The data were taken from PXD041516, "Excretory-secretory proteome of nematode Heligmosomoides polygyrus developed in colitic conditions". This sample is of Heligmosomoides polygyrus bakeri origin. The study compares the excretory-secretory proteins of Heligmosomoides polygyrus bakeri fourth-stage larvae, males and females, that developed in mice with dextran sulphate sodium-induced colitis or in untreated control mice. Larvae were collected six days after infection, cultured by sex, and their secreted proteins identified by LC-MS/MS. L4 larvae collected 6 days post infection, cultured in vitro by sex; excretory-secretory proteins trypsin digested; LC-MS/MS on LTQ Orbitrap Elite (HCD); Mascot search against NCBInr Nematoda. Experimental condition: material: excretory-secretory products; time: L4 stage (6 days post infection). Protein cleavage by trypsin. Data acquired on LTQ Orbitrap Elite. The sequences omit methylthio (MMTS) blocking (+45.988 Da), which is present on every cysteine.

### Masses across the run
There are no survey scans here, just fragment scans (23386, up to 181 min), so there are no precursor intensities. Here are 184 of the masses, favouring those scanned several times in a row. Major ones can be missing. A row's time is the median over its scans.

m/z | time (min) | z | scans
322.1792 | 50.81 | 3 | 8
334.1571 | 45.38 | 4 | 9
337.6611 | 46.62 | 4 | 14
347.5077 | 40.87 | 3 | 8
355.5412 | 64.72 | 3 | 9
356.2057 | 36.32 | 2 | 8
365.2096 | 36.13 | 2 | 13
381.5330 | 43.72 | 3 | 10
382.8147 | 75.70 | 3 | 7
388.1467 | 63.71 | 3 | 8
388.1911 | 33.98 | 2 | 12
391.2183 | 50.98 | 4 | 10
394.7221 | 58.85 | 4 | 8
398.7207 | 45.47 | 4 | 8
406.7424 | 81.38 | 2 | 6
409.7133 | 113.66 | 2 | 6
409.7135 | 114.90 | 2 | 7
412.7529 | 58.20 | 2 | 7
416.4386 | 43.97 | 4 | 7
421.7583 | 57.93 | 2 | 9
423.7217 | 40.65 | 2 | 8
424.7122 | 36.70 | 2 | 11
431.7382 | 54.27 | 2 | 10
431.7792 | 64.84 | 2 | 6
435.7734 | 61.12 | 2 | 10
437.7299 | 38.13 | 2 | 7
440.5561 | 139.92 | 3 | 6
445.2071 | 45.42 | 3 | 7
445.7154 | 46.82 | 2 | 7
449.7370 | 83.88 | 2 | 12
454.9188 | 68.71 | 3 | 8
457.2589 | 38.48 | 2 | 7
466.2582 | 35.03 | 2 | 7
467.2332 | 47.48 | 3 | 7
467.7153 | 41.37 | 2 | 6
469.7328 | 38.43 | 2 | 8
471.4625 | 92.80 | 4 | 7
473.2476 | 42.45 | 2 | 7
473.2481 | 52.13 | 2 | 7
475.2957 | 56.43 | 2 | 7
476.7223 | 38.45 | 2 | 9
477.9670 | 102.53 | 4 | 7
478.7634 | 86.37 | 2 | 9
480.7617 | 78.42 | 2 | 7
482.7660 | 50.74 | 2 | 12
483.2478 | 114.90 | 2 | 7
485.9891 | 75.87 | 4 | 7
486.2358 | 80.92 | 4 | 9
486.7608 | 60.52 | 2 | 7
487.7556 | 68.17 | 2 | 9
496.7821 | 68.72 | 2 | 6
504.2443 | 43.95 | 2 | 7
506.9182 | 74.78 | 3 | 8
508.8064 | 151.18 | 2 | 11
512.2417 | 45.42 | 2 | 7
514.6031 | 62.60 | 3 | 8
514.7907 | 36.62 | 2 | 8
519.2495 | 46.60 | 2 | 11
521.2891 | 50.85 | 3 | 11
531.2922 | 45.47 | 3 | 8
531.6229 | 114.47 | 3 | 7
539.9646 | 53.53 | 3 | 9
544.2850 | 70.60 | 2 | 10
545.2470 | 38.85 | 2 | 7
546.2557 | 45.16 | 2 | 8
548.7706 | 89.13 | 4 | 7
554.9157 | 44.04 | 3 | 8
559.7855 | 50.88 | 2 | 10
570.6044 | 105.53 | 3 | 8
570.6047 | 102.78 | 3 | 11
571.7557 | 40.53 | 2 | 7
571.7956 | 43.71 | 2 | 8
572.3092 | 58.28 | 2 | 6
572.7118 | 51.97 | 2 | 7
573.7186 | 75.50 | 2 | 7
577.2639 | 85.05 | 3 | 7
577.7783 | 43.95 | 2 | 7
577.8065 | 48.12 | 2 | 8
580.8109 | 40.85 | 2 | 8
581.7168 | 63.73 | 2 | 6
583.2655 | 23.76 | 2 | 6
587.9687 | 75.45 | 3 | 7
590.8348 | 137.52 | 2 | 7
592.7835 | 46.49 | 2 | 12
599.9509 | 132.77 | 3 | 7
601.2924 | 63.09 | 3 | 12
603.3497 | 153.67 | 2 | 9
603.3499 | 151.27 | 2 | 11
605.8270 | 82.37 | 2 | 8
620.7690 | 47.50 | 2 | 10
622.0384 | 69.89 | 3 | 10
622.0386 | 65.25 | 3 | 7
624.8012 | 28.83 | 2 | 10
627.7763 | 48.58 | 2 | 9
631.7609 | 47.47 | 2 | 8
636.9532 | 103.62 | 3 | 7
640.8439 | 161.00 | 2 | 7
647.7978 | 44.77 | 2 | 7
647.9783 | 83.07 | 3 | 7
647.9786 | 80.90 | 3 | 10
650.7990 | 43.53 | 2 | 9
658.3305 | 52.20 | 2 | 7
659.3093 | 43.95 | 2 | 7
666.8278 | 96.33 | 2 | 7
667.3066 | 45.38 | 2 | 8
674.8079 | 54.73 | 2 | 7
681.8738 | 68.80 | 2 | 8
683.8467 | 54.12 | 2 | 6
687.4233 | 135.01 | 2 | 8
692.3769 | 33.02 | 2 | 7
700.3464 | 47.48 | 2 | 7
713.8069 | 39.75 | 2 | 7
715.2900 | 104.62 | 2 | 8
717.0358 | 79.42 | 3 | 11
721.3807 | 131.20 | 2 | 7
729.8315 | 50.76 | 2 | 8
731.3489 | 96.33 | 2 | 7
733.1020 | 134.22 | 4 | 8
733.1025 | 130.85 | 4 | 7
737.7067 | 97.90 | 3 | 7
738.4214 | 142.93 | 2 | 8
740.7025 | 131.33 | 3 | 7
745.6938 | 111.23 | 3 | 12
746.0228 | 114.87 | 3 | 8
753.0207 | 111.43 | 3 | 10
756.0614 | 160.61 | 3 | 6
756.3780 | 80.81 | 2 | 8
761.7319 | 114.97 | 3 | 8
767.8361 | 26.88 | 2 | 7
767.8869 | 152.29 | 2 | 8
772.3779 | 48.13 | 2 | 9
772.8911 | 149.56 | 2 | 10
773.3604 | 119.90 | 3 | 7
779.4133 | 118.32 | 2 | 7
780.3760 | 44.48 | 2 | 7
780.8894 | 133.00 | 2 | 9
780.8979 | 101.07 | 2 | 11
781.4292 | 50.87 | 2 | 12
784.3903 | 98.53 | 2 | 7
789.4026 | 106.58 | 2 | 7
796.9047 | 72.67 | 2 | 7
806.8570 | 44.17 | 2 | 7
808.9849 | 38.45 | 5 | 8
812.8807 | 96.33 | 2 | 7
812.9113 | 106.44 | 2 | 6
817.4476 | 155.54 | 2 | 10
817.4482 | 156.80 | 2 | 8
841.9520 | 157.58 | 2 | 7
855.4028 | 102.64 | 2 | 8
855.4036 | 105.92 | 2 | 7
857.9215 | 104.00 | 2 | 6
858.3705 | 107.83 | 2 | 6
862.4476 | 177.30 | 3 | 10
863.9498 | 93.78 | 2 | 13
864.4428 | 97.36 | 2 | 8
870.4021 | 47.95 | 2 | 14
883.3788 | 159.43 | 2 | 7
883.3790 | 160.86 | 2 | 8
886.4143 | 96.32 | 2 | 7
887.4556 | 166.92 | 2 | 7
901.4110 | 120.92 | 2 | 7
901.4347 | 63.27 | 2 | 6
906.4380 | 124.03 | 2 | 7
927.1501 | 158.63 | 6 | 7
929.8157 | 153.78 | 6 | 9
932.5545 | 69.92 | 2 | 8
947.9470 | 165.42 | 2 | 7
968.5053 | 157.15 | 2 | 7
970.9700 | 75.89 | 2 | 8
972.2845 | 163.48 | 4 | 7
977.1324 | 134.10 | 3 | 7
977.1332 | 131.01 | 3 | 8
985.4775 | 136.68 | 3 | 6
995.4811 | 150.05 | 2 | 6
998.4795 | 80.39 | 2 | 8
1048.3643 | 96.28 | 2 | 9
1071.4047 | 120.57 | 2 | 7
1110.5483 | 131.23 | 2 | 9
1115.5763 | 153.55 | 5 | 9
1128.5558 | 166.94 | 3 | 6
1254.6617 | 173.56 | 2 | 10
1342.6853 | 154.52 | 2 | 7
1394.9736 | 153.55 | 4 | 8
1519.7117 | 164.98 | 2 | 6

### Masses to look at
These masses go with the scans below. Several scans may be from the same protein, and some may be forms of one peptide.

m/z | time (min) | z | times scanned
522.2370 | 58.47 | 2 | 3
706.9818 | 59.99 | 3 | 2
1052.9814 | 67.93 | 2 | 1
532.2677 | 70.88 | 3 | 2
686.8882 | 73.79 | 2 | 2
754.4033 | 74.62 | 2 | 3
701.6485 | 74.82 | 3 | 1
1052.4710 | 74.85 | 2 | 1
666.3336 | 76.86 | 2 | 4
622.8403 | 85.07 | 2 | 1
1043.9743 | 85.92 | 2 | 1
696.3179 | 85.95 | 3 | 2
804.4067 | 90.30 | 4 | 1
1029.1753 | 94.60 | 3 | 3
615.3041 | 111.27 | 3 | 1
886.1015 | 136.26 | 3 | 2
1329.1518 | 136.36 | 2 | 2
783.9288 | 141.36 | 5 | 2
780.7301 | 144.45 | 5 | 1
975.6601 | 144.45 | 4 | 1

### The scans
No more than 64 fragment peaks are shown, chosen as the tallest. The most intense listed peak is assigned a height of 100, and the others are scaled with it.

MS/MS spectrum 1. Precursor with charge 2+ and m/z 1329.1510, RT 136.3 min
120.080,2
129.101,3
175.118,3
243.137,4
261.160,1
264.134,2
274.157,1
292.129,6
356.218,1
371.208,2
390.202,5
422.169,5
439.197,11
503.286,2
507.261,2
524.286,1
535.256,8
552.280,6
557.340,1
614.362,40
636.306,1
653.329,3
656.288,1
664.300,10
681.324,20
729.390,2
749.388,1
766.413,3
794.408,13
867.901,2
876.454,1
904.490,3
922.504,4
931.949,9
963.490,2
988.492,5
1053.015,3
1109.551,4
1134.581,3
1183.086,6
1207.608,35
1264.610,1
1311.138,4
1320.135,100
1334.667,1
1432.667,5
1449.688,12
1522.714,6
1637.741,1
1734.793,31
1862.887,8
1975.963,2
Plausible peptides:
- QYFLEIKPDAEDPFSFDGPSVVR as its M+1 isotope	0.99
Protein: Nucleosome assembly protein 1-like 1 (HPBE_LOCUS6698, A0A183FIH4)
Annotated peaks: 120.080: immonium F, 175.118: y1, 261.160: internal FL, 264.134: a2, 292.129: b2, 356.218: internal LEI, 390.202: internal FLE, 422.169: b3-17, 439.197: b3, 503.286: internal FLEI, 524.286: a4, 535.256: b4-17, 552.280: b4, 557.340: y5, 614.362: y6, 653.329: a5, 664.300: b5-17, 681.324: b5, 729.390: y7, 766.413: a6, 794.408: b6, 867.901: y16^2+, 876.454: y8, 904.490: b7-18, 922.504: b7, 931.949: y17^2+, 963.490: y9, 988.492: y18^2+, 1053.015: y19^2+, 1109.551: y20^2+, 1134.581: b9, 1183.086: y21^2+, 1207.608: y11, 1264.610: y22^2+, 1320.135: prec-17^2+, 1334.667: b11, 1432.667: b12-17, 1449.688: b12, 1522.714: y14, 1637.741: y15, 1734.793: y16, 1862.887: y17, 1975.963: y18

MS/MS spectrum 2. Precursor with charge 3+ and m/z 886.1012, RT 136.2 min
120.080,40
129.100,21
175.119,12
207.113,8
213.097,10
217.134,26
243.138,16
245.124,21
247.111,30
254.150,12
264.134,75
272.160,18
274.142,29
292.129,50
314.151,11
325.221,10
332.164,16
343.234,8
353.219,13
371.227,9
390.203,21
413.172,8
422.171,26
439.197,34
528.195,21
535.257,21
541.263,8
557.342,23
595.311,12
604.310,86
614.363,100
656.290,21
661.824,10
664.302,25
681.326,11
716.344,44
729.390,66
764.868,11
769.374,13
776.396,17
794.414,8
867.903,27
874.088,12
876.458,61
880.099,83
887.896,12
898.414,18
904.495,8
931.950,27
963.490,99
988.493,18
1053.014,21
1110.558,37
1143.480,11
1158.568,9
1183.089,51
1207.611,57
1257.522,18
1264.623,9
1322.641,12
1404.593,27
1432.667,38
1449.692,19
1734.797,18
Plausible peptides:
- QYFLEIKPDAEDPFSFDGPSVVR	0.99
Protein: Nucleosome assembly protein 1-like 1 (HPBE_LOCUS6698, A0A183FIH4)
Annotated peaks: 120.080: immonium F, 175.119: y1, 264.134: a2, 292.129: b2, 353.219: internal EIK-18, 371.227: internal EIK, 390.203: internal FLE, 422.171: b3-17, 439.197: b3, 528.195: internal PDAED, 535.257: b4-17, 557.342: y5, 604.310: y11^2+, 614.363: y6, 661.824: y12^2+, 664.302: b5-17, 681.326: b5, 716.344: b12-18^2+, 729.390: y7, 764.868: b13-18^2+, 776.396: b6-18, 794.414: b6, 867.903: y16^2+, 876.458: y8, 880.099: prec-18^3+, 904.495: b7-18, 931.950: y17^2+, 963.490: y9, 988.493: y18^2+, 1053.014: y19^2+, 1110.558: y10, 1183.089: y21^2+, 1207.611: y11, 1264.623: y22^2+, 1322.641: y12, 1432.667: b12-17, 1449.692: b12, 1734.797: y16

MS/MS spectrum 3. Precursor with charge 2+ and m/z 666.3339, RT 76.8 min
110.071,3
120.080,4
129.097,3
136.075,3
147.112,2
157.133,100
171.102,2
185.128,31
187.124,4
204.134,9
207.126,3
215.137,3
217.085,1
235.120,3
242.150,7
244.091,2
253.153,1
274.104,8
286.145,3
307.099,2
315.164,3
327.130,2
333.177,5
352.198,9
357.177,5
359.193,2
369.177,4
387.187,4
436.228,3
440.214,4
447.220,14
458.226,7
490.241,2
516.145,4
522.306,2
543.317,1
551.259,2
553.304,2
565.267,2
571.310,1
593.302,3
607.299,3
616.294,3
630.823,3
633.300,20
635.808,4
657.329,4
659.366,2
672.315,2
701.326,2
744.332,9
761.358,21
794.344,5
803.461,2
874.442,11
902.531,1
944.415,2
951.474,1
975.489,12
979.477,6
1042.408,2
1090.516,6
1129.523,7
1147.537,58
Plausible peptides:
- AIGDTIQWNEGK	0.99
Protein: Nucleosome assembly protein 1-like 1 (HPBE_LOCUS6698, A0A183FIH4)
Annotated peaks: 147.112: y1, 157.133: a2, 185.128: b2, 204.134: y2, 215.137: internal TI, 242.150: b3, 244.091: internal NE, 274.104: internal GDT, 315.164: y3-18, 333.177: y3, 357.177: b4, 387.187: internal IGDT, 440.214: b5-18, 447.220: y4, 458.226: b5, 543.317: a6, 553.304: b6-18, 565.267: y10-18^2+, 571.310: b6, 633.300: y5, 657.329: prec-18^2+, 744.332: y6-17, 761.358: y6, 874.442: y7, 975.489: y8, 1090.516: y9, 1129.523: y10-18, 1147.537: y10

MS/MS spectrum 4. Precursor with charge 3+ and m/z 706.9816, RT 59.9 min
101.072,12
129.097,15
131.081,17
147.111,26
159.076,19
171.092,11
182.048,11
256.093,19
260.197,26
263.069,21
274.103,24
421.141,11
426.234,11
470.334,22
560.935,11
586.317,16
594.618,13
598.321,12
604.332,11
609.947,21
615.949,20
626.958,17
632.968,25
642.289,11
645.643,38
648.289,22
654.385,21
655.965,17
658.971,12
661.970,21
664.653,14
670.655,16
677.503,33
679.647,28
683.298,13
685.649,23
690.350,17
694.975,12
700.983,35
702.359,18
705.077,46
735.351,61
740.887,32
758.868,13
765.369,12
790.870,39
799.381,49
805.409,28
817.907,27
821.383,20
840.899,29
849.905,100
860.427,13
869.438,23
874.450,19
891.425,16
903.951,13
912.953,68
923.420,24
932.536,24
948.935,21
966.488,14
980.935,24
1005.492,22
Plausible peptides:
- ASDM[Oxidation]TQDM[Oxidation]IQDHDEPILK	0.99
Protein: Nucleosome assembly protein 1-like 1 (HPBE_LOCUS6698, A0A183FIH4)
Annotated peaks: 101.072: immonium Q, 131.081: a2, 147.111: y1, 159.076: b2, 256.093: b3-18, 260.197: y2, 274.103: b3, 421.141: b4, 426.234: y7^2+, 470.334: y4, 615.949: y15^3+, 683.298: y17^3+, 685.649: prec-64^3+, 700.983: prec-18^3+, 735.351: y12^2+, 790.870: y13-17^2+, 799.381: y13^2+, 817.907: y14-64^2+, 840.899: y14-18^2+, 849.905: y14^2+, 891.425: y15-64^2+, 923.420: y15^2+, 948.935: y16-64^2+, 966.488: y8, 980.935: y16^2+

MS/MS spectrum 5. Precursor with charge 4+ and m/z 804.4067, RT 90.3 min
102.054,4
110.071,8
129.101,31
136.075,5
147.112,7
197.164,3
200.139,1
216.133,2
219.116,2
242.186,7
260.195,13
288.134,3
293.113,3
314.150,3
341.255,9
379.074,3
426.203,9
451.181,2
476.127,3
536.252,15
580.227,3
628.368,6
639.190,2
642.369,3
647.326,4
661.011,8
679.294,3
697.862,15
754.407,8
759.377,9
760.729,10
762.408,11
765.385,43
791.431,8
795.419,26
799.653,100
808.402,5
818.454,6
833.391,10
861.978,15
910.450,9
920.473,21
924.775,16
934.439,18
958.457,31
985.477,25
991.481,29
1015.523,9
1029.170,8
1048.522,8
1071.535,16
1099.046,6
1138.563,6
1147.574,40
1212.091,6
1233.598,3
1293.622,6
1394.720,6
Plausible peptides:
- KIVTGEYEPTDEESKLPIIHTADEEELK as its M+1 isotope	0.99
Protein: Nucleosome assembly protein 1-like 1 (HPBE_LOCUS6698, A0A183FIH4)
Annotated peaks: 102.054: immonium E, 110.071: immonium H, 129.101: y1-18, 136.075: immonium Y, 147.112: y1, 216.133: internal SK, 242.186: b2, 260.195: y2, 293.113: internal EY, 341.255: b3, 451.181: internal TGEY, 536.252: y9^2+, 628.368: b6, 647.326: y5, 661.011: y17^3+, 697.862: y12^2+, 754.407: y13^2+, 760.729: b20^3+, 765.385: y20^3+, 791.431: b7, 799.653: prec-18^4+, 808.402: y21^3+, 818.454: y14^2+, 833.391: y7, 861.978: y15^2+, 910.450: b16^2+, 920.473: b8, 924.775: y24^3+, 934.439: y8, 958.457: y25^3+, 985.477: b26^3+, 991.481: y26^3+, 1015.523: b18^2+, 1029.170: y27^3+, 1048.522: y18^2+, 1099.046: y19^2+, 1138.563: y20-18^2+, 1147.574: y20^2+, 1212.091: y21^2+, 1233.598: b11, 1293.622: y22^2+, 1394.720: y12

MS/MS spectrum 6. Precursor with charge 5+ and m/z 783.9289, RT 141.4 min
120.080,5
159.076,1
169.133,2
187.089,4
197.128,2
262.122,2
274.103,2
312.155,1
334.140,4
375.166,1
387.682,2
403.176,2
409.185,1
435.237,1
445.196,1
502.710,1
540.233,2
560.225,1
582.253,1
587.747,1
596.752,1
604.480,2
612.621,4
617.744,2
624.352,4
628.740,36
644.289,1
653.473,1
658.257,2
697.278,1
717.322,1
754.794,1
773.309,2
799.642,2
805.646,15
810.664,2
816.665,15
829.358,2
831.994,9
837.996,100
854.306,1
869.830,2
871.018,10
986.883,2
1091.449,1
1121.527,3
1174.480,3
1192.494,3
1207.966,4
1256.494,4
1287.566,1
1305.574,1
Plausible peptides:
- ADSFFNFFDTIVPPTEDHKNEDDDDDDSHDLM[Oxidation]R	0.99
Protein: Nucleosome assembly protein 1-like 1 (HPBE_LOCUS6698, A0A183FIH4)
Annotated peaks: 120.080: immonium F, 159.076: a2, 169.133: internal VP-28, 197.128: internal VP, 274.103: b3, 387.682: y6^2+, 409.185: internal FFN, 435.237: y3, 445.196: y7^2+, 502.710: y8^2+, 540.233: internal PPTED, 560.225: y9^2+, 658.257: y16^3+, 805.646: y20^3+, 829.358: b7, 837.996: y21^3+, 854.306: y14^2+, 871.018: y22^3+, 986.883: y16^2+, 1091.449: b9, 1174.480: b10-18, 1192.494: b10, 1207.966: y20^2+, 1256.494: y21^2+, 1287.566: b11-18, 1305.574: b11

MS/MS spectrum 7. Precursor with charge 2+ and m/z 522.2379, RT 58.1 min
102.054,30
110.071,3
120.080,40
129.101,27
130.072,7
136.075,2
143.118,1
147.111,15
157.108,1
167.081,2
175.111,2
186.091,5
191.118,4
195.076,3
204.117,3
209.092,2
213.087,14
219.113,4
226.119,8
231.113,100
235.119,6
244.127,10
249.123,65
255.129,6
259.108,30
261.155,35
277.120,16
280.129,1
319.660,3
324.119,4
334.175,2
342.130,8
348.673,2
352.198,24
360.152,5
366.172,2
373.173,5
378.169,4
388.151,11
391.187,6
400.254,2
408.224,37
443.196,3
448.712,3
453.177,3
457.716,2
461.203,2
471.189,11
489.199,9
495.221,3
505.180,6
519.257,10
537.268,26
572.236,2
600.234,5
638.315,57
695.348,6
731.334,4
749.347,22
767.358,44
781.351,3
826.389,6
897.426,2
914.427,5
Plausible peptides:
- EFETEFNK	0.99
Protein: Nucleosome assembly protein 1-like 1 (HPBE_LOCUS6698, A0A183FIH4)
Annotated peaks: 102.054: a1, 120.080: immonium F, 129.101: y1-18, 147.111: y1, 244.127: y2-17, 249.123: a2, 259.108: b2-18, 261.155: y2, 277.120: b2, 319.660: y5^2+, 378.169: a3, 388.151: b3-18, 408.224: y3, 448.712: y7-18^2+, 457.716: y7^2+, 489.199: b4-18, 519.257: y4-18, 537.268: y4, 638.315: y5, 749.347: y6-18, 767.358: y6, 914.427: y7

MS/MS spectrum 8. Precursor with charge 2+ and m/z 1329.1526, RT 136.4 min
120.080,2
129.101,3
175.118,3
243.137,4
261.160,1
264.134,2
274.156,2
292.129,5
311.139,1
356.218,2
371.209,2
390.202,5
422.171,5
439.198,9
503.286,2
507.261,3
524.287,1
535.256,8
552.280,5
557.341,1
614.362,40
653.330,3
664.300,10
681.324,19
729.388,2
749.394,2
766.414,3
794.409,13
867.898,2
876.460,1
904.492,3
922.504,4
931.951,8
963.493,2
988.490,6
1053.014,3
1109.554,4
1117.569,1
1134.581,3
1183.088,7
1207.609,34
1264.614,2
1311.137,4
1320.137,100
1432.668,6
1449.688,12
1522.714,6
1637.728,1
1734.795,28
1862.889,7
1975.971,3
Plausible peptides:
- QYFLEIKPDAEDPFSFDGPSVVR as its M+1 isotope	0.99
Protein: Nucleosome assembly protein 1-like 1 (HPBE_LOCUS6698, A0A183FIH4)
Annotated peaks: 120.080: immonium F, 175.118: y1, 261.160: internal FL, 264.134: a2, 292.129: b2, 311.139: internal YF, 356.218: internal LEI, 390.202: internal FLE, 422.171: b3-17, 439.198: b3, 503.286: internal FLEI, 524.287: a4, 535.256: b4-17, 552.280: b4, 557.341: y5, 614.362: y6, 653.330: a5, 664.300: b5-17, 681.324: b5, 729.388: y7, 766.414: a6, 794.409: b6, 867.898: y16^2+, 876.460: y8, 904.492: b7-18, 922.504: b7, 931.951: y17^2+, 963.493: y9, 988.490: y18^2+, 1053.014: y19^2+, 1109.554: y20^2+, 1134.581: b9, 1183.088: y21^2+, 1207.609: y11, 1264.614: y22^2+, 1320.137: prec-17^2+, 1432.668: b12-17, 1449.688: b12, 1522.714: y14, 1734.795: y16, 1862.889: y17, 1975.971: y18

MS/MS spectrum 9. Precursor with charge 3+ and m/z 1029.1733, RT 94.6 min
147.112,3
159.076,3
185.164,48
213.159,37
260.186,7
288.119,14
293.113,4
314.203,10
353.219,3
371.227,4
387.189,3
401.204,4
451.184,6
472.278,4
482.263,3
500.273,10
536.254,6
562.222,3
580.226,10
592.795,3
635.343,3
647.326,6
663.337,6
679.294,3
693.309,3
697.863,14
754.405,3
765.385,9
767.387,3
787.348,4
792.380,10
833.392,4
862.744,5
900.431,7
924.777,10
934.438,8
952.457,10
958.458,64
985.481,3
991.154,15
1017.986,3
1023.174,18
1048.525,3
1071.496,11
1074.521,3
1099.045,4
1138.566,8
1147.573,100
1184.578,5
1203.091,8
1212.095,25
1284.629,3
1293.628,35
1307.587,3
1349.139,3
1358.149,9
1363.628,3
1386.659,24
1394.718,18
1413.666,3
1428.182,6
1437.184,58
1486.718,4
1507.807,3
Plausible peptides:
- IVTGEYEPTDEESKLPIIHTADEEELK	0.99
Protein: Nucleosome assembly protein 1-like 1 (HPBE_LOCUS6698, A0A183FIH4)
Annotated peaks: 147.112: y1, 159.076: internal TG, 185.164: a2, 213.159: b2, 288.119: internal TGE, 293.113: internal EY, 353.219: b4-18, 371.227: b4, 387.189: internal VTGE, 451.184: internal TGEY, 472.278: a5, 482.263: b5-18, 500.273: b5, 536.254: y9^2+, 592.795: y10^2+, 635.343: a6, 647.326: y5, 663.337: b6, 697.863: y12^2+, 754.405: y13^2+, 792.380: b7, 833.392: y7, 924.777: y24^3+, 934.438: y8, 958.458: y25^3+, 1023.174: prec-18^3+, 1048.525: y18^2+, 1071.496: y9, 1099.045: y19^2+, 1138.566: y20-18^2+, 1147.573: y20^2+, 1184.578: y10, 1203.091: y21-18^2+, 1212.095: y21^2+, 1284.629: b23^2+, 1293.628: y22^2+, 1349.139: b24^2+, 1358.149: y23^2+, 1386.659: y24^2+, 1394.718: y12, 1413.666: b25^2+, 1428.182: y25-18^2+, 1437.184: y25^2+, 1486.718: y26^2+, 1507.807: y13

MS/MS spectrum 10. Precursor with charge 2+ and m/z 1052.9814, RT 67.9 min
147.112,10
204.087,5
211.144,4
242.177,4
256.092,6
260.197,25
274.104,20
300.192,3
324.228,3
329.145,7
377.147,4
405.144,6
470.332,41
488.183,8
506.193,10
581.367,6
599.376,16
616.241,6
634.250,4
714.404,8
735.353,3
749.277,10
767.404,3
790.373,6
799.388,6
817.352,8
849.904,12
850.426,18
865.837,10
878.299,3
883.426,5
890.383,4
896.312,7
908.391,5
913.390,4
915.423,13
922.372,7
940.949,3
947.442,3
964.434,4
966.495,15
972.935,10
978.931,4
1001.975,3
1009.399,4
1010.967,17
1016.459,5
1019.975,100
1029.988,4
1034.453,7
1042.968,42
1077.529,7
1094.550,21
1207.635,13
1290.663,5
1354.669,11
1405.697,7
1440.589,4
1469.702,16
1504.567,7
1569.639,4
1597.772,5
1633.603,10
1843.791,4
Plausible peptides:
- ASDMTQDM[Oxidation]IQDHDEPILK as its M+2 isotope	0.90
Protein: Nucleosome assembly protein 1-like 1 (HPBE_LOCUS6698, A0A183FIH4)
Annotated peaks: 147.112: y1, 211.144: internal PI, 256.092: b3-18, 260.197: y2, 274.104: b3, 324.228: internal PIL, 377.147: a4, 405.144: b4, 470.332: y4, 488.183: b5-18, 506.193: b5, 581.367: y5-18, 599.376: y5, 616.241: b6-18, 634.250: b6, 714.404: y6, 735.353: y12^2+, 749.277: b7, 790.373: y13-18^2+, 799.388: y13^2+, 849.904: y14^2+, 865.837: b15^2+, 878.299: b8-18, 883.426: y15-64^2+, 896.312: b8, 915.423: y15^2+, 922.372: b16^2+, 964.434: y16-17^2+, 966.495: y8, 972.935: y16^2+, 978.931: b17^2+, 1009.399: b9, 1016.459: y17^2+, 1019.975: prec-64^2+, 1042.968: prec-18^2+, 1077.529: y9-17, 1094.550: y9, 1207.635: y10, 1290.663: y11-64, 1354.669: y11, 1405.697: y12-64, 1469.702: y12, 1504.567: b13, 1597.772: y13, 1633.603: b14

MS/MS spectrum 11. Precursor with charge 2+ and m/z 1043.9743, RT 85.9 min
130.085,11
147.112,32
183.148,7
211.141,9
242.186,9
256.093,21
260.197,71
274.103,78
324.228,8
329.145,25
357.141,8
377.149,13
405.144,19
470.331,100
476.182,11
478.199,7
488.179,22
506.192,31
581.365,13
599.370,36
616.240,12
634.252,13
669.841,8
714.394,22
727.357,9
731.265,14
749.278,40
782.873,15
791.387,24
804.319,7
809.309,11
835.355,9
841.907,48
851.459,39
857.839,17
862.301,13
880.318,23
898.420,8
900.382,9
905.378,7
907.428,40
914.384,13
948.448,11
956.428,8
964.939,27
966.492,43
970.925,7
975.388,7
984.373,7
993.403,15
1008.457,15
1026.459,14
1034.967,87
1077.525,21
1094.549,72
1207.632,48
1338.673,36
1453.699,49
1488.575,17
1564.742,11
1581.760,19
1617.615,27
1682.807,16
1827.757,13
Compared with scan 4, this peptide measures about 31.99 Da lighter. Recurring here: scan 4's b3, y1, y2, y4 and y8. Moved by the same mass, divided by the ion's charge: that scan's y15^2+ to 907.428, y16^2+ to 964.939.
Plausible peptides:
- ASDMTQDMIQDHDEPILK	0.99
Protein: Nucleosome assembly protein 1-like 1 (HPBE_LOCUS6698, A0A183FIH4)
Annotated peaks: 130.085: y1-17, 147.112: y1, 242.186: y2-18, 256.093: b3-18, 260.197: y2, 274.103: b3, 324.228: internal PIL, 377.149: a4, 405.144: b4, 470.331: y4, 476.182: internal DMTQ, 478.199: a5, 488.179: b5-18, 506.192: b5, 581.365: y5-18, 616.240: b6-18, 634.252: b6, 669.841: y11^2+, 727.357: y12^2+, 731.265: b7-18, 749.278: b7, 782.873: y13-17^2+, 791.387: y13^2+, 809.309: b14^2+, 841.907: y14^2+, 851.459: y7, 857.839: b15^2+, 862.301: b8-18, 880.318: b8, 898.420: y15-18^2+, 905.378: b16-18^2+, 907.428: y15^2+, 914.384: b16^2+, 956.428: y16-17^2+, 964.939: y16^2+, 966.492: y8, 970.925: b17^2+, 975.388: b9-18, 993.403: b9, 1008.457: y17^2+, 1034.967: prec-18^2+, 1077.525: y9-17, 1094.549: y9, 1207.632: y10, 1338.673: y11, 1453.699: y12, 1488.575: b13, 1564.742: y13-17, 1581.760: y13, 1617.615: b14, 1682.807: y14, 1827.757: b16

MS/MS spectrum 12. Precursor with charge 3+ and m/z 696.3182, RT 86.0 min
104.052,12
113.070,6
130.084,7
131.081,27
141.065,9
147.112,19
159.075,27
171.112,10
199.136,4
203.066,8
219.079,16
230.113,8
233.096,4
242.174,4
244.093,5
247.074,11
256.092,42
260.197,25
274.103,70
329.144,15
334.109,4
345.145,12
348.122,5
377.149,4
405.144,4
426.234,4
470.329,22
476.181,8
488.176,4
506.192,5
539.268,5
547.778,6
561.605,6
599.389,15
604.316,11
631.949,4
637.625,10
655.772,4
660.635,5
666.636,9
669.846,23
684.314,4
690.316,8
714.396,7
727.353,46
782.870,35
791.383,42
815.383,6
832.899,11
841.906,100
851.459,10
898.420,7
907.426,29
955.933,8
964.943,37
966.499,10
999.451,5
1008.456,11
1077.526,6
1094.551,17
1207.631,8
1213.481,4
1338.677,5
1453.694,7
Same neutral mass as scan 11, in a different charge state and at about the same time. Shared peaks include that scan's y11^2+, y12, y12^2+, y13^2+, y14^2+, y15^2+, y16^2+ and y17^2+.
Plausible peptides:
- ASDMTQDMIQDHDEPILK	0.99
Protein: Nucleosome assembly protein 1-like 1 (HPBE_LOCUS6698, A0A183FIH4)
Annotated peaks: 104.052: immonium M, 130.084: y1-17, 131.081: a2, 141.065: b2-18, 147.112: y1, 159.075: b2, 203.066: internal SD, 219.079: internal DM-28, 230.113: internal TQ, 233.096: internal MT, 244.093: internal QD, 247.074: internal DM, 256.092: b3-18, 260.197: y2, 274.103: b3, 334.109: internal SDM, 348.122: internal DMT, 377.149: a4, 405.144: b4, 426.234: y7^2+, 470.329: y4, 476.181: internal DMTQ, 488.176: b5-18, 506.192: b5, 539.268: y9-17^2+, 547.778: y9^2+, 604.316: y10^2+, 669.846: y11^2+, 690.316: prec-18^3+, 714.396: y6, 727.353: y12^2+, 782.870: y13-17^2+, 791.383: y13^2+, 832.899: y14-18^2+, 841.906: y14^2+, 851.459: y7, 898.420: y15-18^2+, 907.426: y15^2+, 955.933: y16-18^2+, 964.943: y16^2+, 966.499: y8, 999.451: y17-18^2+, 1008.456: y17^2+, 1077.526: y9-17, 1094.551: y9, 1207.631: y10, 1338.677: y11, 1453.694: y12

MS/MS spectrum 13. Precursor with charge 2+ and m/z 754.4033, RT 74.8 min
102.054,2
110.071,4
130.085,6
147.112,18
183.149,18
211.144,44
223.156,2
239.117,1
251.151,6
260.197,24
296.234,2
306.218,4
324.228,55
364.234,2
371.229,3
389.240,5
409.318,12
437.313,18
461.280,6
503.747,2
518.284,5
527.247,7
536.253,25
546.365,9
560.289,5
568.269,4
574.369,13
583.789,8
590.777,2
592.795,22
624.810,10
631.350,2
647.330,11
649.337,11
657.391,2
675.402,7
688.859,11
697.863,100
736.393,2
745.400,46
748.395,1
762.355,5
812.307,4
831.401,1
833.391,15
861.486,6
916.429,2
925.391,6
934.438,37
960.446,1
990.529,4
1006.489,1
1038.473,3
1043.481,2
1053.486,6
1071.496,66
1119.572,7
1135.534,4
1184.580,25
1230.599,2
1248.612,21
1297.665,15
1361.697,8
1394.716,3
Compared with scan 9, the neutral mass is about 1577.71 Da lighter. Recurring here: that scan's y7, y8, y9, y9^2+, y10, y10^2+, y12 and y12^2+. Moved by the same mass, divided by the ion's charge: scan 9's b24^2+ to 560.289 (b10^2+ here), b25^2+ to 624.810 (b11^2+ here).
Plausible peptides:
- LPIIHTADEEELK	0.99
Protein: Nucleosome assembly protein 1-like 1 (HPBE_LOCUS6698, A0A183FIH4)
Annotated peaks: 102.054: immonium E, 110.071: immonium H, 130.085: y1-17, 147.112: y1, 183.149: a2, 211.144: b2, 223.156: internal IH-28, 239.117: internal HT, 251.151: internal IH, 260.197: y2, 296.234: a3, 306.218: b3-18, 324.228: b3, 364.234: internal IIH, 371.229: y3-18, 389.240: y3, 409.318: a4, 437.313: b4, 518.284: y4, 527.247: y9-18^2+, 536.253: y9^2+, 560.289: b10^2+, 574.369: b5, 583.789: y10-18^2+, 592.795: y10^2+, 624.810: b11^2+, 647.330: y5, 649.337: y11^2+, 688.859: y12-18^2+, 697.863: y12^2+, 745.400: prec-18^2+, 762.355: y6, 833.391: y7, 861.486: b8, 916.429: y8-18, 934.438: y8, 990.529: b9, 1053.486: y9-18, 1071.496: y9, 1119.572: b10, 1184.580: y10, 1230.599: b11-18, 1248.612: b11, 1297.665: y11, 1361.697: b12, 1394.716: y12

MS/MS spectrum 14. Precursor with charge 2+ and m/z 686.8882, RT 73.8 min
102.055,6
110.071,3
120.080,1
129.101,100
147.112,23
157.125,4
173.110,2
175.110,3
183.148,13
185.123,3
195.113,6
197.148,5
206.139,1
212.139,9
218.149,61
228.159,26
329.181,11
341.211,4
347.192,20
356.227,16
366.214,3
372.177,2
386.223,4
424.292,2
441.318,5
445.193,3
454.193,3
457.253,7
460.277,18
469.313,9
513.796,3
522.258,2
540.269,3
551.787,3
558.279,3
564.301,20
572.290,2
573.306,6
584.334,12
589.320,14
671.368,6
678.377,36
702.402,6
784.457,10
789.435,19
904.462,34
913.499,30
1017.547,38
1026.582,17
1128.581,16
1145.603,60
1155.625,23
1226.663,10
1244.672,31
Plausible peptides:
- KVQLDSIEIEAK	0.99
Protein: Nucleosome assembly protein 1-like 1 (HPBE_LOCUS6698, A0A183FIH4)
Annotated peaks: 102.055: immonium E, 129.101: y1-18, 147.112: y1, 218.149: y2, 329.181: y3-18, 347.192: y3, 356.227: b3, 372.177: internal EIE, 441.318: a4, 445.193: internal DSIE, 457.253: b8^2+, 460.277: y4, 469.313: b4, 513.796: b9^2+, 564.301: y10-18^2+, 572.290: y5-17, 573.306: y10^2+, 584.334: b5, 589.320: y5, 671.368: b6, 678.377: prec-17^2+, 702.402: y6, 784.457: b7, 789.435: y7, 904.462: y8, 913.499: b8, 1017.547: y9, 1026.582: b9, 1128.581: y10-17, 1145.603: y10, 1155.625: b10, 1226.663: b11, 1244.672: y11

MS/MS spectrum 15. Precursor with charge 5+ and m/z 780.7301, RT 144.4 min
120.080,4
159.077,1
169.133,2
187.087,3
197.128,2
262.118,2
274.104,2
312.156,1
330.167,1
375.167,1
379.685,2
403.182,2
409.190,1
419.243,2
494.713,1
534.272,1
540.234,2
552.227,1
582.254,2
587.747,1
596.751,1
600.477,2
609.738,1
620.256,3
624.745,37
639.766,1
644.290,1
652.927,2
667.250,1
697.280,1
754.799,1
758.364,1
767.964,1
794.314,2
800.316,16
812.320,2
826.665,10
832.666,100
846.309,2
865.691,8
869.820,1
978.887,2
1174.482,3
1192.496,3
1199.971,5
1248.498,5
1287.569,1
Relative to scan 6, this peptide measures about 15.99 Da lighter. The peaks in common include scan 6's b3 and b10. Moved by the same mass, divided by the ion's charge: that scan's y3 to 419.243, y6^2+ to 379.685, y8^2+ to 494.713, y9^2+ to 552.227, y14^2+ to 846.309.
Plausible peptides:
- ADSFFNFFDTIVPPTEDHKNEDDDDDDSHDLMR	0.90
Protein: Nucleosome assembly protein 1-like 1 (HPBE_LOCUS6698, A0A183FIH4)
Annotated peaks: 120.080: immonium F, 159.077: a2, 169.133: internal VP-28, 197.128: internal VP, 262.118: internal FN, 274.104: b3, 312.156: internal DTI-18, 330.167: internal DTI, 379.685: y6^2+, 409.190: internal FFN, 419.243: y3, 494.713: y8^2+, 534.272: y4, 540.234: internal PPTED, 552.227: y9^2+, 609.738: y10^2+, 652.927: y16^3+, 667.250: y11^2+, 758.364: y6, 767.964: y19^3+, 800.316: y20^3+, 812.320: b7-17, 832.666: y21^3+, 846.309: y14^2+, 865.691: y22^3+, 978.887: y16^2+, 1174.482: b10-18, 1192.496: b10, 1199.971: y20^2+, 1248.498: y21^2+, 1287.569: b11-18

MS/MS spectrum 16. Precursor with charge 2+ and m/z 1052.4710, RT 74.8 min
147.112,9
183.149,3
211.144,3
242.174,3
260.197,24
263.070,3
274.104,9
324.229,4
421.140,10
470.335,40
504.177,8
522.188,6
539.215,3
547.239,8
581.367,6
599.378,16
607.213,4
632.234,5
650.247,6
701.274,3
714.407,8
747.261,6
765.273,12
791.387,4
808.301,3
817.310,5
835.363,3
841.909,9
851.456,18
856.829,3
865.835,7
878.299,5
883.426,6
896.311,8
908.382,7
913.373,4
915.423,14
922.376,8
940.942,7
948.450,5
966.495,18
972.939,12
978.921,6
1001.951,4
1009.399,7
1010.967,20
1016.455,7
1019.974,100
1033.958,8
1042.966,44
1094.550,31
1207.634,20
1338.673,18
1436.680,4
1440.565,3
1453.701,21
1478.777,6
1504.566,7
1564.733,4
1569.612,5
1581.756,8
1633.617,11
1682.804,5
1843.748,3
Plausible peptides:
- ASDM[Oxidation]TQDMIQDHDEPILK as its M+1 isotope	0.99
Protein: Nucleosome assembly protein 1-like 1 (HPBE_LOCUS6698, A0A183FIH4)
Annotated peaks: 147.112: y1, 183.149: internal PI-28, 211.144: internal PI, 260.197: y2, 263.070: internal DM[Oxidation], 274.104: b3, 324.229: internal PIL, 421.140: b4, 470.335: y4, 504.177: b5-18, 522.188: b5, 581.367: y5-18, 599.378: y5, 632.234: b6-18, 650.247: b6, 701.274: b7-64, 714.407: y6, 747.261: b7-18, 765.273: b7, 791.387: y13^2+, 808.301: b14-18^2+, 817.310: b14^2+, 841.909: y14^2+, 851.456: y7, 856.829: b15-18^2+, 865.835: b15^2+, 878.299: b8-18, 883.426: y15-64^2+, 896.311: b8, 913.373: b16-18^2+, 915.423: y15^2+, 922.376: b16^2+, 940.942: y16-64^2+, 966.495: y8, 972.939: y16^2+, 978.921: b17^2+, 1009.399: b9, 1016.455: y17^2+, 1019.974: prec-64^2+, 1042.966: prec-18^2+, 1094.550: y9, 1207.634: y10, 1338.673: y11, 1436.680: y12-17, 1440.565: b13-64, 1453.701: y12, 1504.566: b13, 1564.733: y13-17, 1569.612: b14-64, 1581.756: y13, 1633.617: b14, 1682.804: y14, 1843.748: b16

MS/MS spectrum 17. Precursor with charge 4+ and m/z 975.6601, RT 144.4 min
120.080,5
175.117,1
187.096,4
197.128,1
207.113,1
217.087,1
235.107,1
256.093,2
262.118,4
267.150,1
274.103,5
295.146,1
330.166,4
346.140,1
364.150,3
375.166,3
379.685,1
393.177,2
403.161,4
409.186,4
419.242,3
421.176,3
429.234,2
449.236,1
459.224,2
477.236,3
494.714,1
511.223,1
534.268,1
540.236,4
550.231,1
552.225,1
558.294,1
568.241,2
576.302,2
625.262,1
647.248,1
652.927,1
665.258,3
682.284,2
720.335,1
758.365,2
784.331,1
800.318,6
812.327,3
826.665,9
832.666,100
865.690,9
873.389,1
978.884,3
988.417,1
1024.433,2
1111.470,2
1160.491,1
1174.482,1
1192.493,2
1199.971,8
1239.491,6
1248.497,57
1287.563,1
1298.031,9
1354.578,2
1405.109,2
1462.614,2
Same neutral mass as scan 15, at another charge and at about the same time. Shared peaks include scan 15's y9^2+, y16^2+, y16^3+, y20^2+, y20^3+, y21^2+, y21^3+ and y22^3+.
Plausible peptides:
- ADSFFNFFDTIVPPTEDHKNEDDDDDDSHDLMR	0.99
Protein: Nucleosome assembly protein 1-like 1 (HPBE_LOCUS6698, A0A183FIH4)
Annotated peaks: 120.080: immonium F, 175.117: y1, 197.128: internal VP, 207.113: internal SF-28, 235.107: internal SF, 256.093: b3-18, 262.118: internal FN, 267.150: internal FF-28, 274.103: b3, 295.146: internal FF, 330.166: internal DTI, 346.140: internal FDT-18, 364.150: internal FDT, 379.685: y6^2+, 393.177: a4, 403.161: b4-18, 409.186: internal FFN, 419.242: y3, 421.176: b4, 429.234: internal DTIV, 477.236: internal FDTI, 494.714: y8^2+, 534.268: y4, 550.231: b5-18, 552.225: y9^2+, 568.241: b5, 652.927: y16^3+, 665.258: b6-17, 682.284: b6, 758.365: y6, 800.318: y20^3+, 812.327: b7-17, 832.666: y21^3+, 865.690: y22^3+, 873.389: y7, 978.884: y16^2+, 988.417: y8, 1024.433: y26^3+, 1111.470: y28^3+, 1160.491: y29^3+, 1174.482: b10-18, 1192.493: b10, 1199.971: y20^2+, 1239.491: y21-18^2+, 1248.497: y21^2+, 1287.563: b11-18, 1298.031: y22^2+, 1354.578: y23^2+, 1405.109: y24^2+, 1462.614: y25^2+

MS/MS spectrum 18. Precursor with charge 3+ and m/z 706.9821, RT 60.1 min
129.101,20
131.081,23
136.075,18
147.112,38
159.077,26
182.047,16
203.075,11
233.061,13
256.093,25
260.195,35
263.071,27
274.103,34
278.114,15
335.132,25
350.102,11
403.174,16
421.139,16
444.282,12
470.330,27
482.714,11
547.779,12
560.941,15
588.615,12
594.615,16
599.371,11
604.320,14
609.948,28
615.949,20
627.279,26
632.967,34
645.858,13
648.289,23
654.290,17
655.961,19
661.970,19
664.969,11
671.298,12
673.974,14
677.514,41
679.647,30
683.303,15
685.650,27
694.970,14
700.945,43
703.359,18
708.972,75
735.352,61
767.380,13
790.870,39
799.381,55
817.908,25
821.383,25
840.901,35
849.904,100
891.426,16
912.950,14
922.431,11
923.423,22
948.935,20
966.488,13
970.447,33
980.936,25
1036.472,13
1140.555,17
Same precursor as scan 4 and at about the same time. The peaks in common include that scan's y8, y12^2+, y13^2+, y14^2+, y15^2+, y15^3+, y16^2+ and y17^3+.
Plausible peptides:
- ASDM[Oxidation]TQDM[Oxidation]IQDHDEPILK	0.99
Protein: Nucleosome assembly protein 1-like 1 (HPBE_LOCUS6698, A0A183FIH4)
Annotated peaks: 129.101: y1-18, 131.081: a2, 147.112: y1, 159.077: b2, 256.093: b3-18, 260.195: y2, 274.103: b3, 350.102: internal SDM[Oxidation], 421.139: b4, 470.330: y4, 547.779: y9^2+, 599.371: y5, 604.320: y10^2+, 615.949: y15^3+, 654.290: y16^3+, 683.303: y17^3+, 685.650: prec-64^3+, 735.352: y12^2+, 767.380: y13-64^2+, 790.870: y13-17^2+, 799.381: y13^2+, 817.908: y14-64^2+, 840.901: y14-18^2+, 849.904: y14^2+, 891.426: y15-64^2+, 923.423: y15^2+, 948.935: y16-64^2+, 966.488: y8, 980.936: y16^2+

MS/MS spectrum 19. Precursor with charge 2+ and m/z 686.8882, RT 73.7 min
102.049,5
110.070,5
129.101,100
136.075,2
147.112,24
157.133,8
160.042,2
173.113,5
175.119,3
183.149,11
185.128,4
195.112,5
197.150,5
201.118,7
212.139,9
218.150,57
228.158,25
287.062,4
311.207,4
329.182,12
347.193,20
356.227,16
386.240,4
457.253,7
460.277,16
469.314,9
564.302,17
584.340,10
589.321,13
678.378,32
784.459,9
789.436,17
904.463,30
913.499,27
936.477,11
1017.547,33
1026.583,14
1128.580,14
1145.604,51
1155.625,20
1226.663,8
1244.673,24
The same precursor as scan 14 and at about the same time. Recurring here: scan 14's y3, y4, y5, y7, y8, y9, y10 and y11.
Plausible peptides:
- KVQLDSIEIEAK	0.99
Protein: Nucleosome assembly protein 1-like 1 (HPBE_LOCUS6698, A0A183FIH4)
Annotated peaks: 129.101: y1-18, 147.112: y1, 218.150: y2, 329.182: y3-18, 347.193: y3, 356.227: b3, 457.253: b8^2+, 460.277: y4, 469.314: b4, 564.302: y10-18^2+, 584.340: b5, 589.321: y5, 678.378: prec-17^2+, 784.459: b7, 789.436: y7, 904.463: y8, 913.499: b8, 1017.547: y9, 1026.583: b9, 1128.580: y10-17, 1145.604: y10, 1155.625: b10, 1226.663: b11, 1244.673: y11

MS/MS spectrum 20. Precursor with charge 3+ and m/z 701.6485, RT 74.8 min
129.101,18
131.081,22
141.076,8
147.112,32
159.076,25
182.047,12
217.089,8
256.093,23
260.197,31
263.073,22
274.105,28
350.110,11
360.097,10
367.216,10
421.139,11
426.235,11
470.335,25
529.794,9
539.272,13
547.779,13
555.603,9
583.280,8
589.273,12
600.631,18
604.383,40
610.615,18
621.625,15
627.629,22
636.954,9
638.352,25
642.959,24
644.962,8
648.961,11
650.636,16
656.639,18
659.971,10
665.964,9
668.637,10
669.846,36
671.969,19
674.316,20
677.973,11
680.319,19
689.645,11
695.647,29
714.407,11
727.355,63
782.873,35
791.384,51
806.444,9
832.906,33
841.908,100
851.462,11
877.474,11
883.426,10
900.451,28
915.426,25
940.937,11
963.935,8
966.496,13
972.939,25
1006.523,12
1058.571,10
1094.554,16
Against scan 4, this peptide measures about 16.00 Da lighter. The peaks in common include that scan's b2, b3, b4, y1, y2, y4, y7^2+ and y8. Shifted by that mass, divided by the ion's charge: that scan's y12^2+ to 727.355, y13^2+ to 791.384, y14^2+ to 841.908, y15^2+ to 915.426, y15^3+ to 610.615.
Plausible peptides:
- ASDM[Oxidation]TQDMIQDHDEPILK	0.99
Protein: Nucleosome assembly protein 1-like 1 (HPBE_LOCUS6698, A0A183FIH4)
Annotated peaks: 129.101: y1-18, 131.081: a2, 147.112: y1, 159.076: b2, 256.093: b3-18, 260.197: y2, 274.105: b3, 421.139: b4, 426.235: y7^2+, 470.335: y4, 539.272: y9-17^2+, 547.779: y9^2+, 610.615: y15^3+, 648.961: y16^3+, 669.846: y11^2+, 677.973: y17^3+, 680.319: prec-64^3+, 695.647: prec-18^3+, 714.407: y6, 727.355: y12^2+, 782.873: y13-17^2+, 791.384: y13^2+, 832.906: y14-18^2+, 841.908: y14^2+, 851.462: y7, 883.426: y15-64^2+, 915.426: y15^2+, 940.937: y16-64^2+, 963.935: y16-18^2+, 966.496: y8, 972.939: y16^2+, 1094.554: y9

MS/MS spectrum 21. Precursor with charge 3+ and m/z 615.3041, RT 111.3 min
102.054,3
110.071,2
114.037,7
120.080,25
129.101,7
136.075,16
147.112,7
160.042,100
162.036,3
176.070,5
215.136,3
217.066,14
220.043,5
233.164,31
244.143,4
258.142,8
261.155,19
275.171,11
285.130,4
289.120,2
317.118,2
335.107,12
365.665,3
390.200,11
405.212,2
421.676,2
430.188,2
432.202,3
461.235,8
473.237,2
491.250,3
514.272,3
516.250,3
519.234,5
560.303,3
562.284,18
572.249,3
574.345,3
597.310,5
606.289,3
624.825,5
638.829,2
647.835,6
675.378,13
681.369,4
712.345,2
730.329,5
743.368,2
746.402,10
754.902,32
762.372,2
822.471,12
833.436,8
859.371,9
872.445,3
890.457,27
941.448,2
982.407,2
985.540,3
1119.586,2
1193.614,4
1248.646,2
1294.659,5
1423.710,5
Plausible peptides:
- FHFSPNEYFTNTVLK	0.95
Protein: Nucleosome assembly protein 1-like 1 (HPBE_LOCUS6698, A0A183FIH4)
Annotated peaks: 102.054: immonium E, 110.071: immonium H, 120.080: immonium F, 129.101: y1-18, 136.075: immonium Y, 147.112: y1, 285.130: b2, 365.665: b6^2+, 421.676: b7-17^2+, 430.188: b7^2+, 432.202: b3, 519.234: b4, 606.289: y10-17^2+, 730.329: b6, 822.471: y7, 859.371: b7, 985.540: y8

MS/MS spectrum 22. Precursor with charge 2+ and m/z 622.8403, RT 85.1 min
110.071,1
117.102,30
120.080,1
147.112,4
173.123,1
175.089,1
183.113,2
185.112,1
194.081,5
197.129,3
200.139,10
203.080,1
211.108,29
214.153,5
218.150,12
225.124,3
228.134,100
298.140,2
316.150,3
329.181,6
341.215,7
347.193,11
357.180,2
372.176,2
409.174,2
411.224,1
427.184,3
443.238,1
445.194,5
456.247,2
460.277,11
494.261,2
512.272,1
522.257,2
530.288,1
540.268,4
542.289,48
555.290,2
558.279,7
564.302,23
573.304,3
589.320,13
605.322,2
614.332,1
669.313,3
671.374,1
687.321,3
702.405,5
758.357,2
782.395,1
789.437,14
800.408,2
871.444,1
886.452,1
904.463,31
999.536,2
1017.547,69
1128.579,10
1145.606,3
Against scan 14, the neutral mass is about 128.10 Da lighter. Recurring here: scan 14's y4, y5, y6, y7, y8, y9, y10 and y10^2+. Moved by the same mass: that scan's b3 to 228.134 (b2 here), b4 to 341.215 (b3 here), b5 to 456.247 (b4 here).
Plausible peptides:
- VQLDSIEIEAK	0.99
Protein: Nucleosome assembly protein 1-like 1 (HPBE_LOCUS6698, A0A183FIH4)
Annotated peaks: 147.112: y1, 200.139: a2, 211.108: b2-17, 218.150: y2, 228.134: b2, 298.140: internal LDS-18, 316.150: internal LDS, 329.181: y3-18, 341.215: b3, 347.193: y3, 357.180: internal QLD, 372.176: internal EIE, 445.194: internal DSIE, 456.247: b4, 460.277: y4, 564.302: y10-18^2+, 573.304: y10^2+, 589.320: y5, 614.332: prec-17^2+, 702.405: y6, 789.437: y7, 886.452: y8-18, 904.463: y8, 999.536: y9-18, 1017.547: y9, 1128.579: y10-17, 1145.606: y10

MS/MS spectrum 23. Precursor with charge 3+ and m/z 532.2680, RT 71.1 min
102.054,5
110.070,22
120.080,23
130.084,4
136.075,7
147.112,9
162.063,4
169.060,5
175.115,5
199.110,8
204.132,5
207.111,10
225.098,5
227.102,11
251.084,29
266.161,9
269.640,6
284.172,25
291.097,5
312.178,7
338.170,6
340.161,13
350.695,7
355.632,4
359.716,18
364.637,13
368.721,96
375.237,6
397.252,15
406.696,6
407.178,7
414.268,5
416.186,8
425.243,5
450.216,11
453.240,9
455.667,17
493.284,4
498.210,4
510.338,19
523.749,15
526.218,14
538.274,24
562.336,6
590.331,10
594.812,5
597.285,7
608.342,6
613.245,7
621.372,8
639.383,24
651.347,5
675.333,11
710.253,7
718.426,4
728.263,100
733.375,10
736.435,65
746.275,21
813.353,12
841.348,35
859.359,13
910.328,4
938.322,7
Plausible peptides:
- EGGYHSDIPEILHK	0.99
Protein: Nucleosome assembly protein 1-like 1 (HPBE_LOCUS6698, A0A183FIH4)
Annotated peaks: 102.054: a1, 110.070: immonium H, 130.084: y1-17, 136.075: immonium Y, 147.112: y1, 169.060: b2-18, 225.098: internal HS, 227.102: internal PE, 266.161: y2-18, 284.172: y2, 359.716: y6-18^2+, 364.637: b7-18^2+, 368.721: y6^2+, 397.252: y3, 510.338: y4, 590.331: internal PEILH, 621.372: y5-18, 639.383: y5, 718.426: y6-18, 728.263: b7-18, 733.375: y13^2+, 736.435: y6, 746.275: b7, 841.348: b8-18, 859.359: b8

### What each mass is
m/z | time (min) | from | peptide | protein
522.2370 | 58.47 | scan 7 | EFETEFNK | Nucleosome assembly protein 1-like 1 (A0A183FIH4)
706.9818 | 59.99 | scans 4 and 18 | ASDM[Oxidation]TQDM[Oxidation]IQDHDEPILK | Nucleosome assembly protein 1-like 1 (A0A183FIH4)
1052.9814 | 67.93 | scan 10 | ASDMTQDM[Oxidation]IQDHDEPILK as its M+2 isotope | Nucleosome assembly protein 1-like 1 (A0A183FIH4)
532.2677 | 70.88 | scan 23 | EGGYHSDIPEILHK | Nucleosome assembly protein 1-like 1 (A0A183FIH4)
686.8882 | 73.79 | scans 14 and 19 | KVQLDSIEIEAK | Nucleosome assembly protein 1-like 1 (A0A183FIH4)
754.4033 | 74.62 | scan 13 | LPIIHTADEEELK | Nucleosome assembly protein 1-like 1 (A0A183FIH4)
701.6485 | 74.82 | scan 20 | ASDM[Oxidation]TQDMIQDHDEPILK | Nucleosome assembly protein 1-like 1 (A0A183FIH4)
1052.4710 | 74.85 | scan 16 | ASDM[Oxidation]TQDMIQDHDEPILK as its M+1 isotope | Nucleosome assembly protein 1-like 1 (A0A183FIH4)
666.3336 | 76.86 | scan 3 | AIGDTIQWNEGK | Nucleosome assembly protein 1-like 1 (A0A183FIH4)
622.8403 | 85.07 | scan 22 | VQLDSIEIEAK | Nucleosome assembly protein 1-like 1 (A0A183FIH4)
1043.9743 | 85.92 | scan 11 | ASDMTQDMIQDHDEPILK | Nucleosome assembly protein 1-like 1 (A0A183FIH4)
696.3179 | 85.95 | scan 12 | ASDMTQDMIQDHDEPILK | Nucleosome assembly protein 1-like 1 (A0A183FIH4)
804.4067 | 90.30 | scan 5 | KIVTGEYEPTDEESKLPIIHTADEEELK as its M+1 isotope | Nucleosome assembly protein 1-like 1 (A0A183FIH4)
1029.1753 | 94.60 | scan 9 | IVTGEYEPTDEESKLPIIHTADEEELK | Nucleosome assembly protein 1-like 1 (A0A183FIH4)
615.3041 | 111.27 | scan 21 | FHFSPNEYFTNTVLK | Nucleosome assembly protein 1-like 1 (A0A183FIH4)
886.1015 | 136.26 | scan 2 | QYFLEIKPDAEDPFSFDGPSVVR | Nucleosome assembly protein 1-like 1 (A0A183FIH4)
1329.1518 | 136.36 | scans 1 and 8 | QYFLEIKPDAEDPFSFDGPSVVR as its M+1 isotope | Nucleosome assembly protein 1-like 1 (A0A183FIH4)
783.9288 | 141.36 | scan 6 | ADSFFNFFDTIVPPTEDHKNEDDDDDDSHDLM[Oxidation]R | Nucleosome assembly protein 1-like 1 (A0A183FIH4)
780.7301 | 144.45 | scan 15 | ADSFFNFFDTIVPPTEDHKNEDDDDDDSHDLMR | Nucleosome assembly protein 1-like 1 (A0A183FIH4)
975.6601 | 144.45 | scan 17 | ADSFFNFFDTIVPPTEDHKNEDDDDDDSHDLMR | Nucleosome assembly protein 1-like 1 (A0A183FIH4)

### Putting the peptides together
- Scans 1, 2, 3, 4, 5, 6, 7, 8, 9, 10, 11, 12, 13, 14, 15, 16, 17, 18, 19, 20, 21, 22 and 23: 12 peptides of Nucleosome assembly protein 1-like 1 (HPBE_LOCUS6698, A0A183FIH4). These scans cover residues 14-27, 41-52, 63-70, 77-104, 129-146, 166-180, 182-216 and 243-275 of its 325 residues.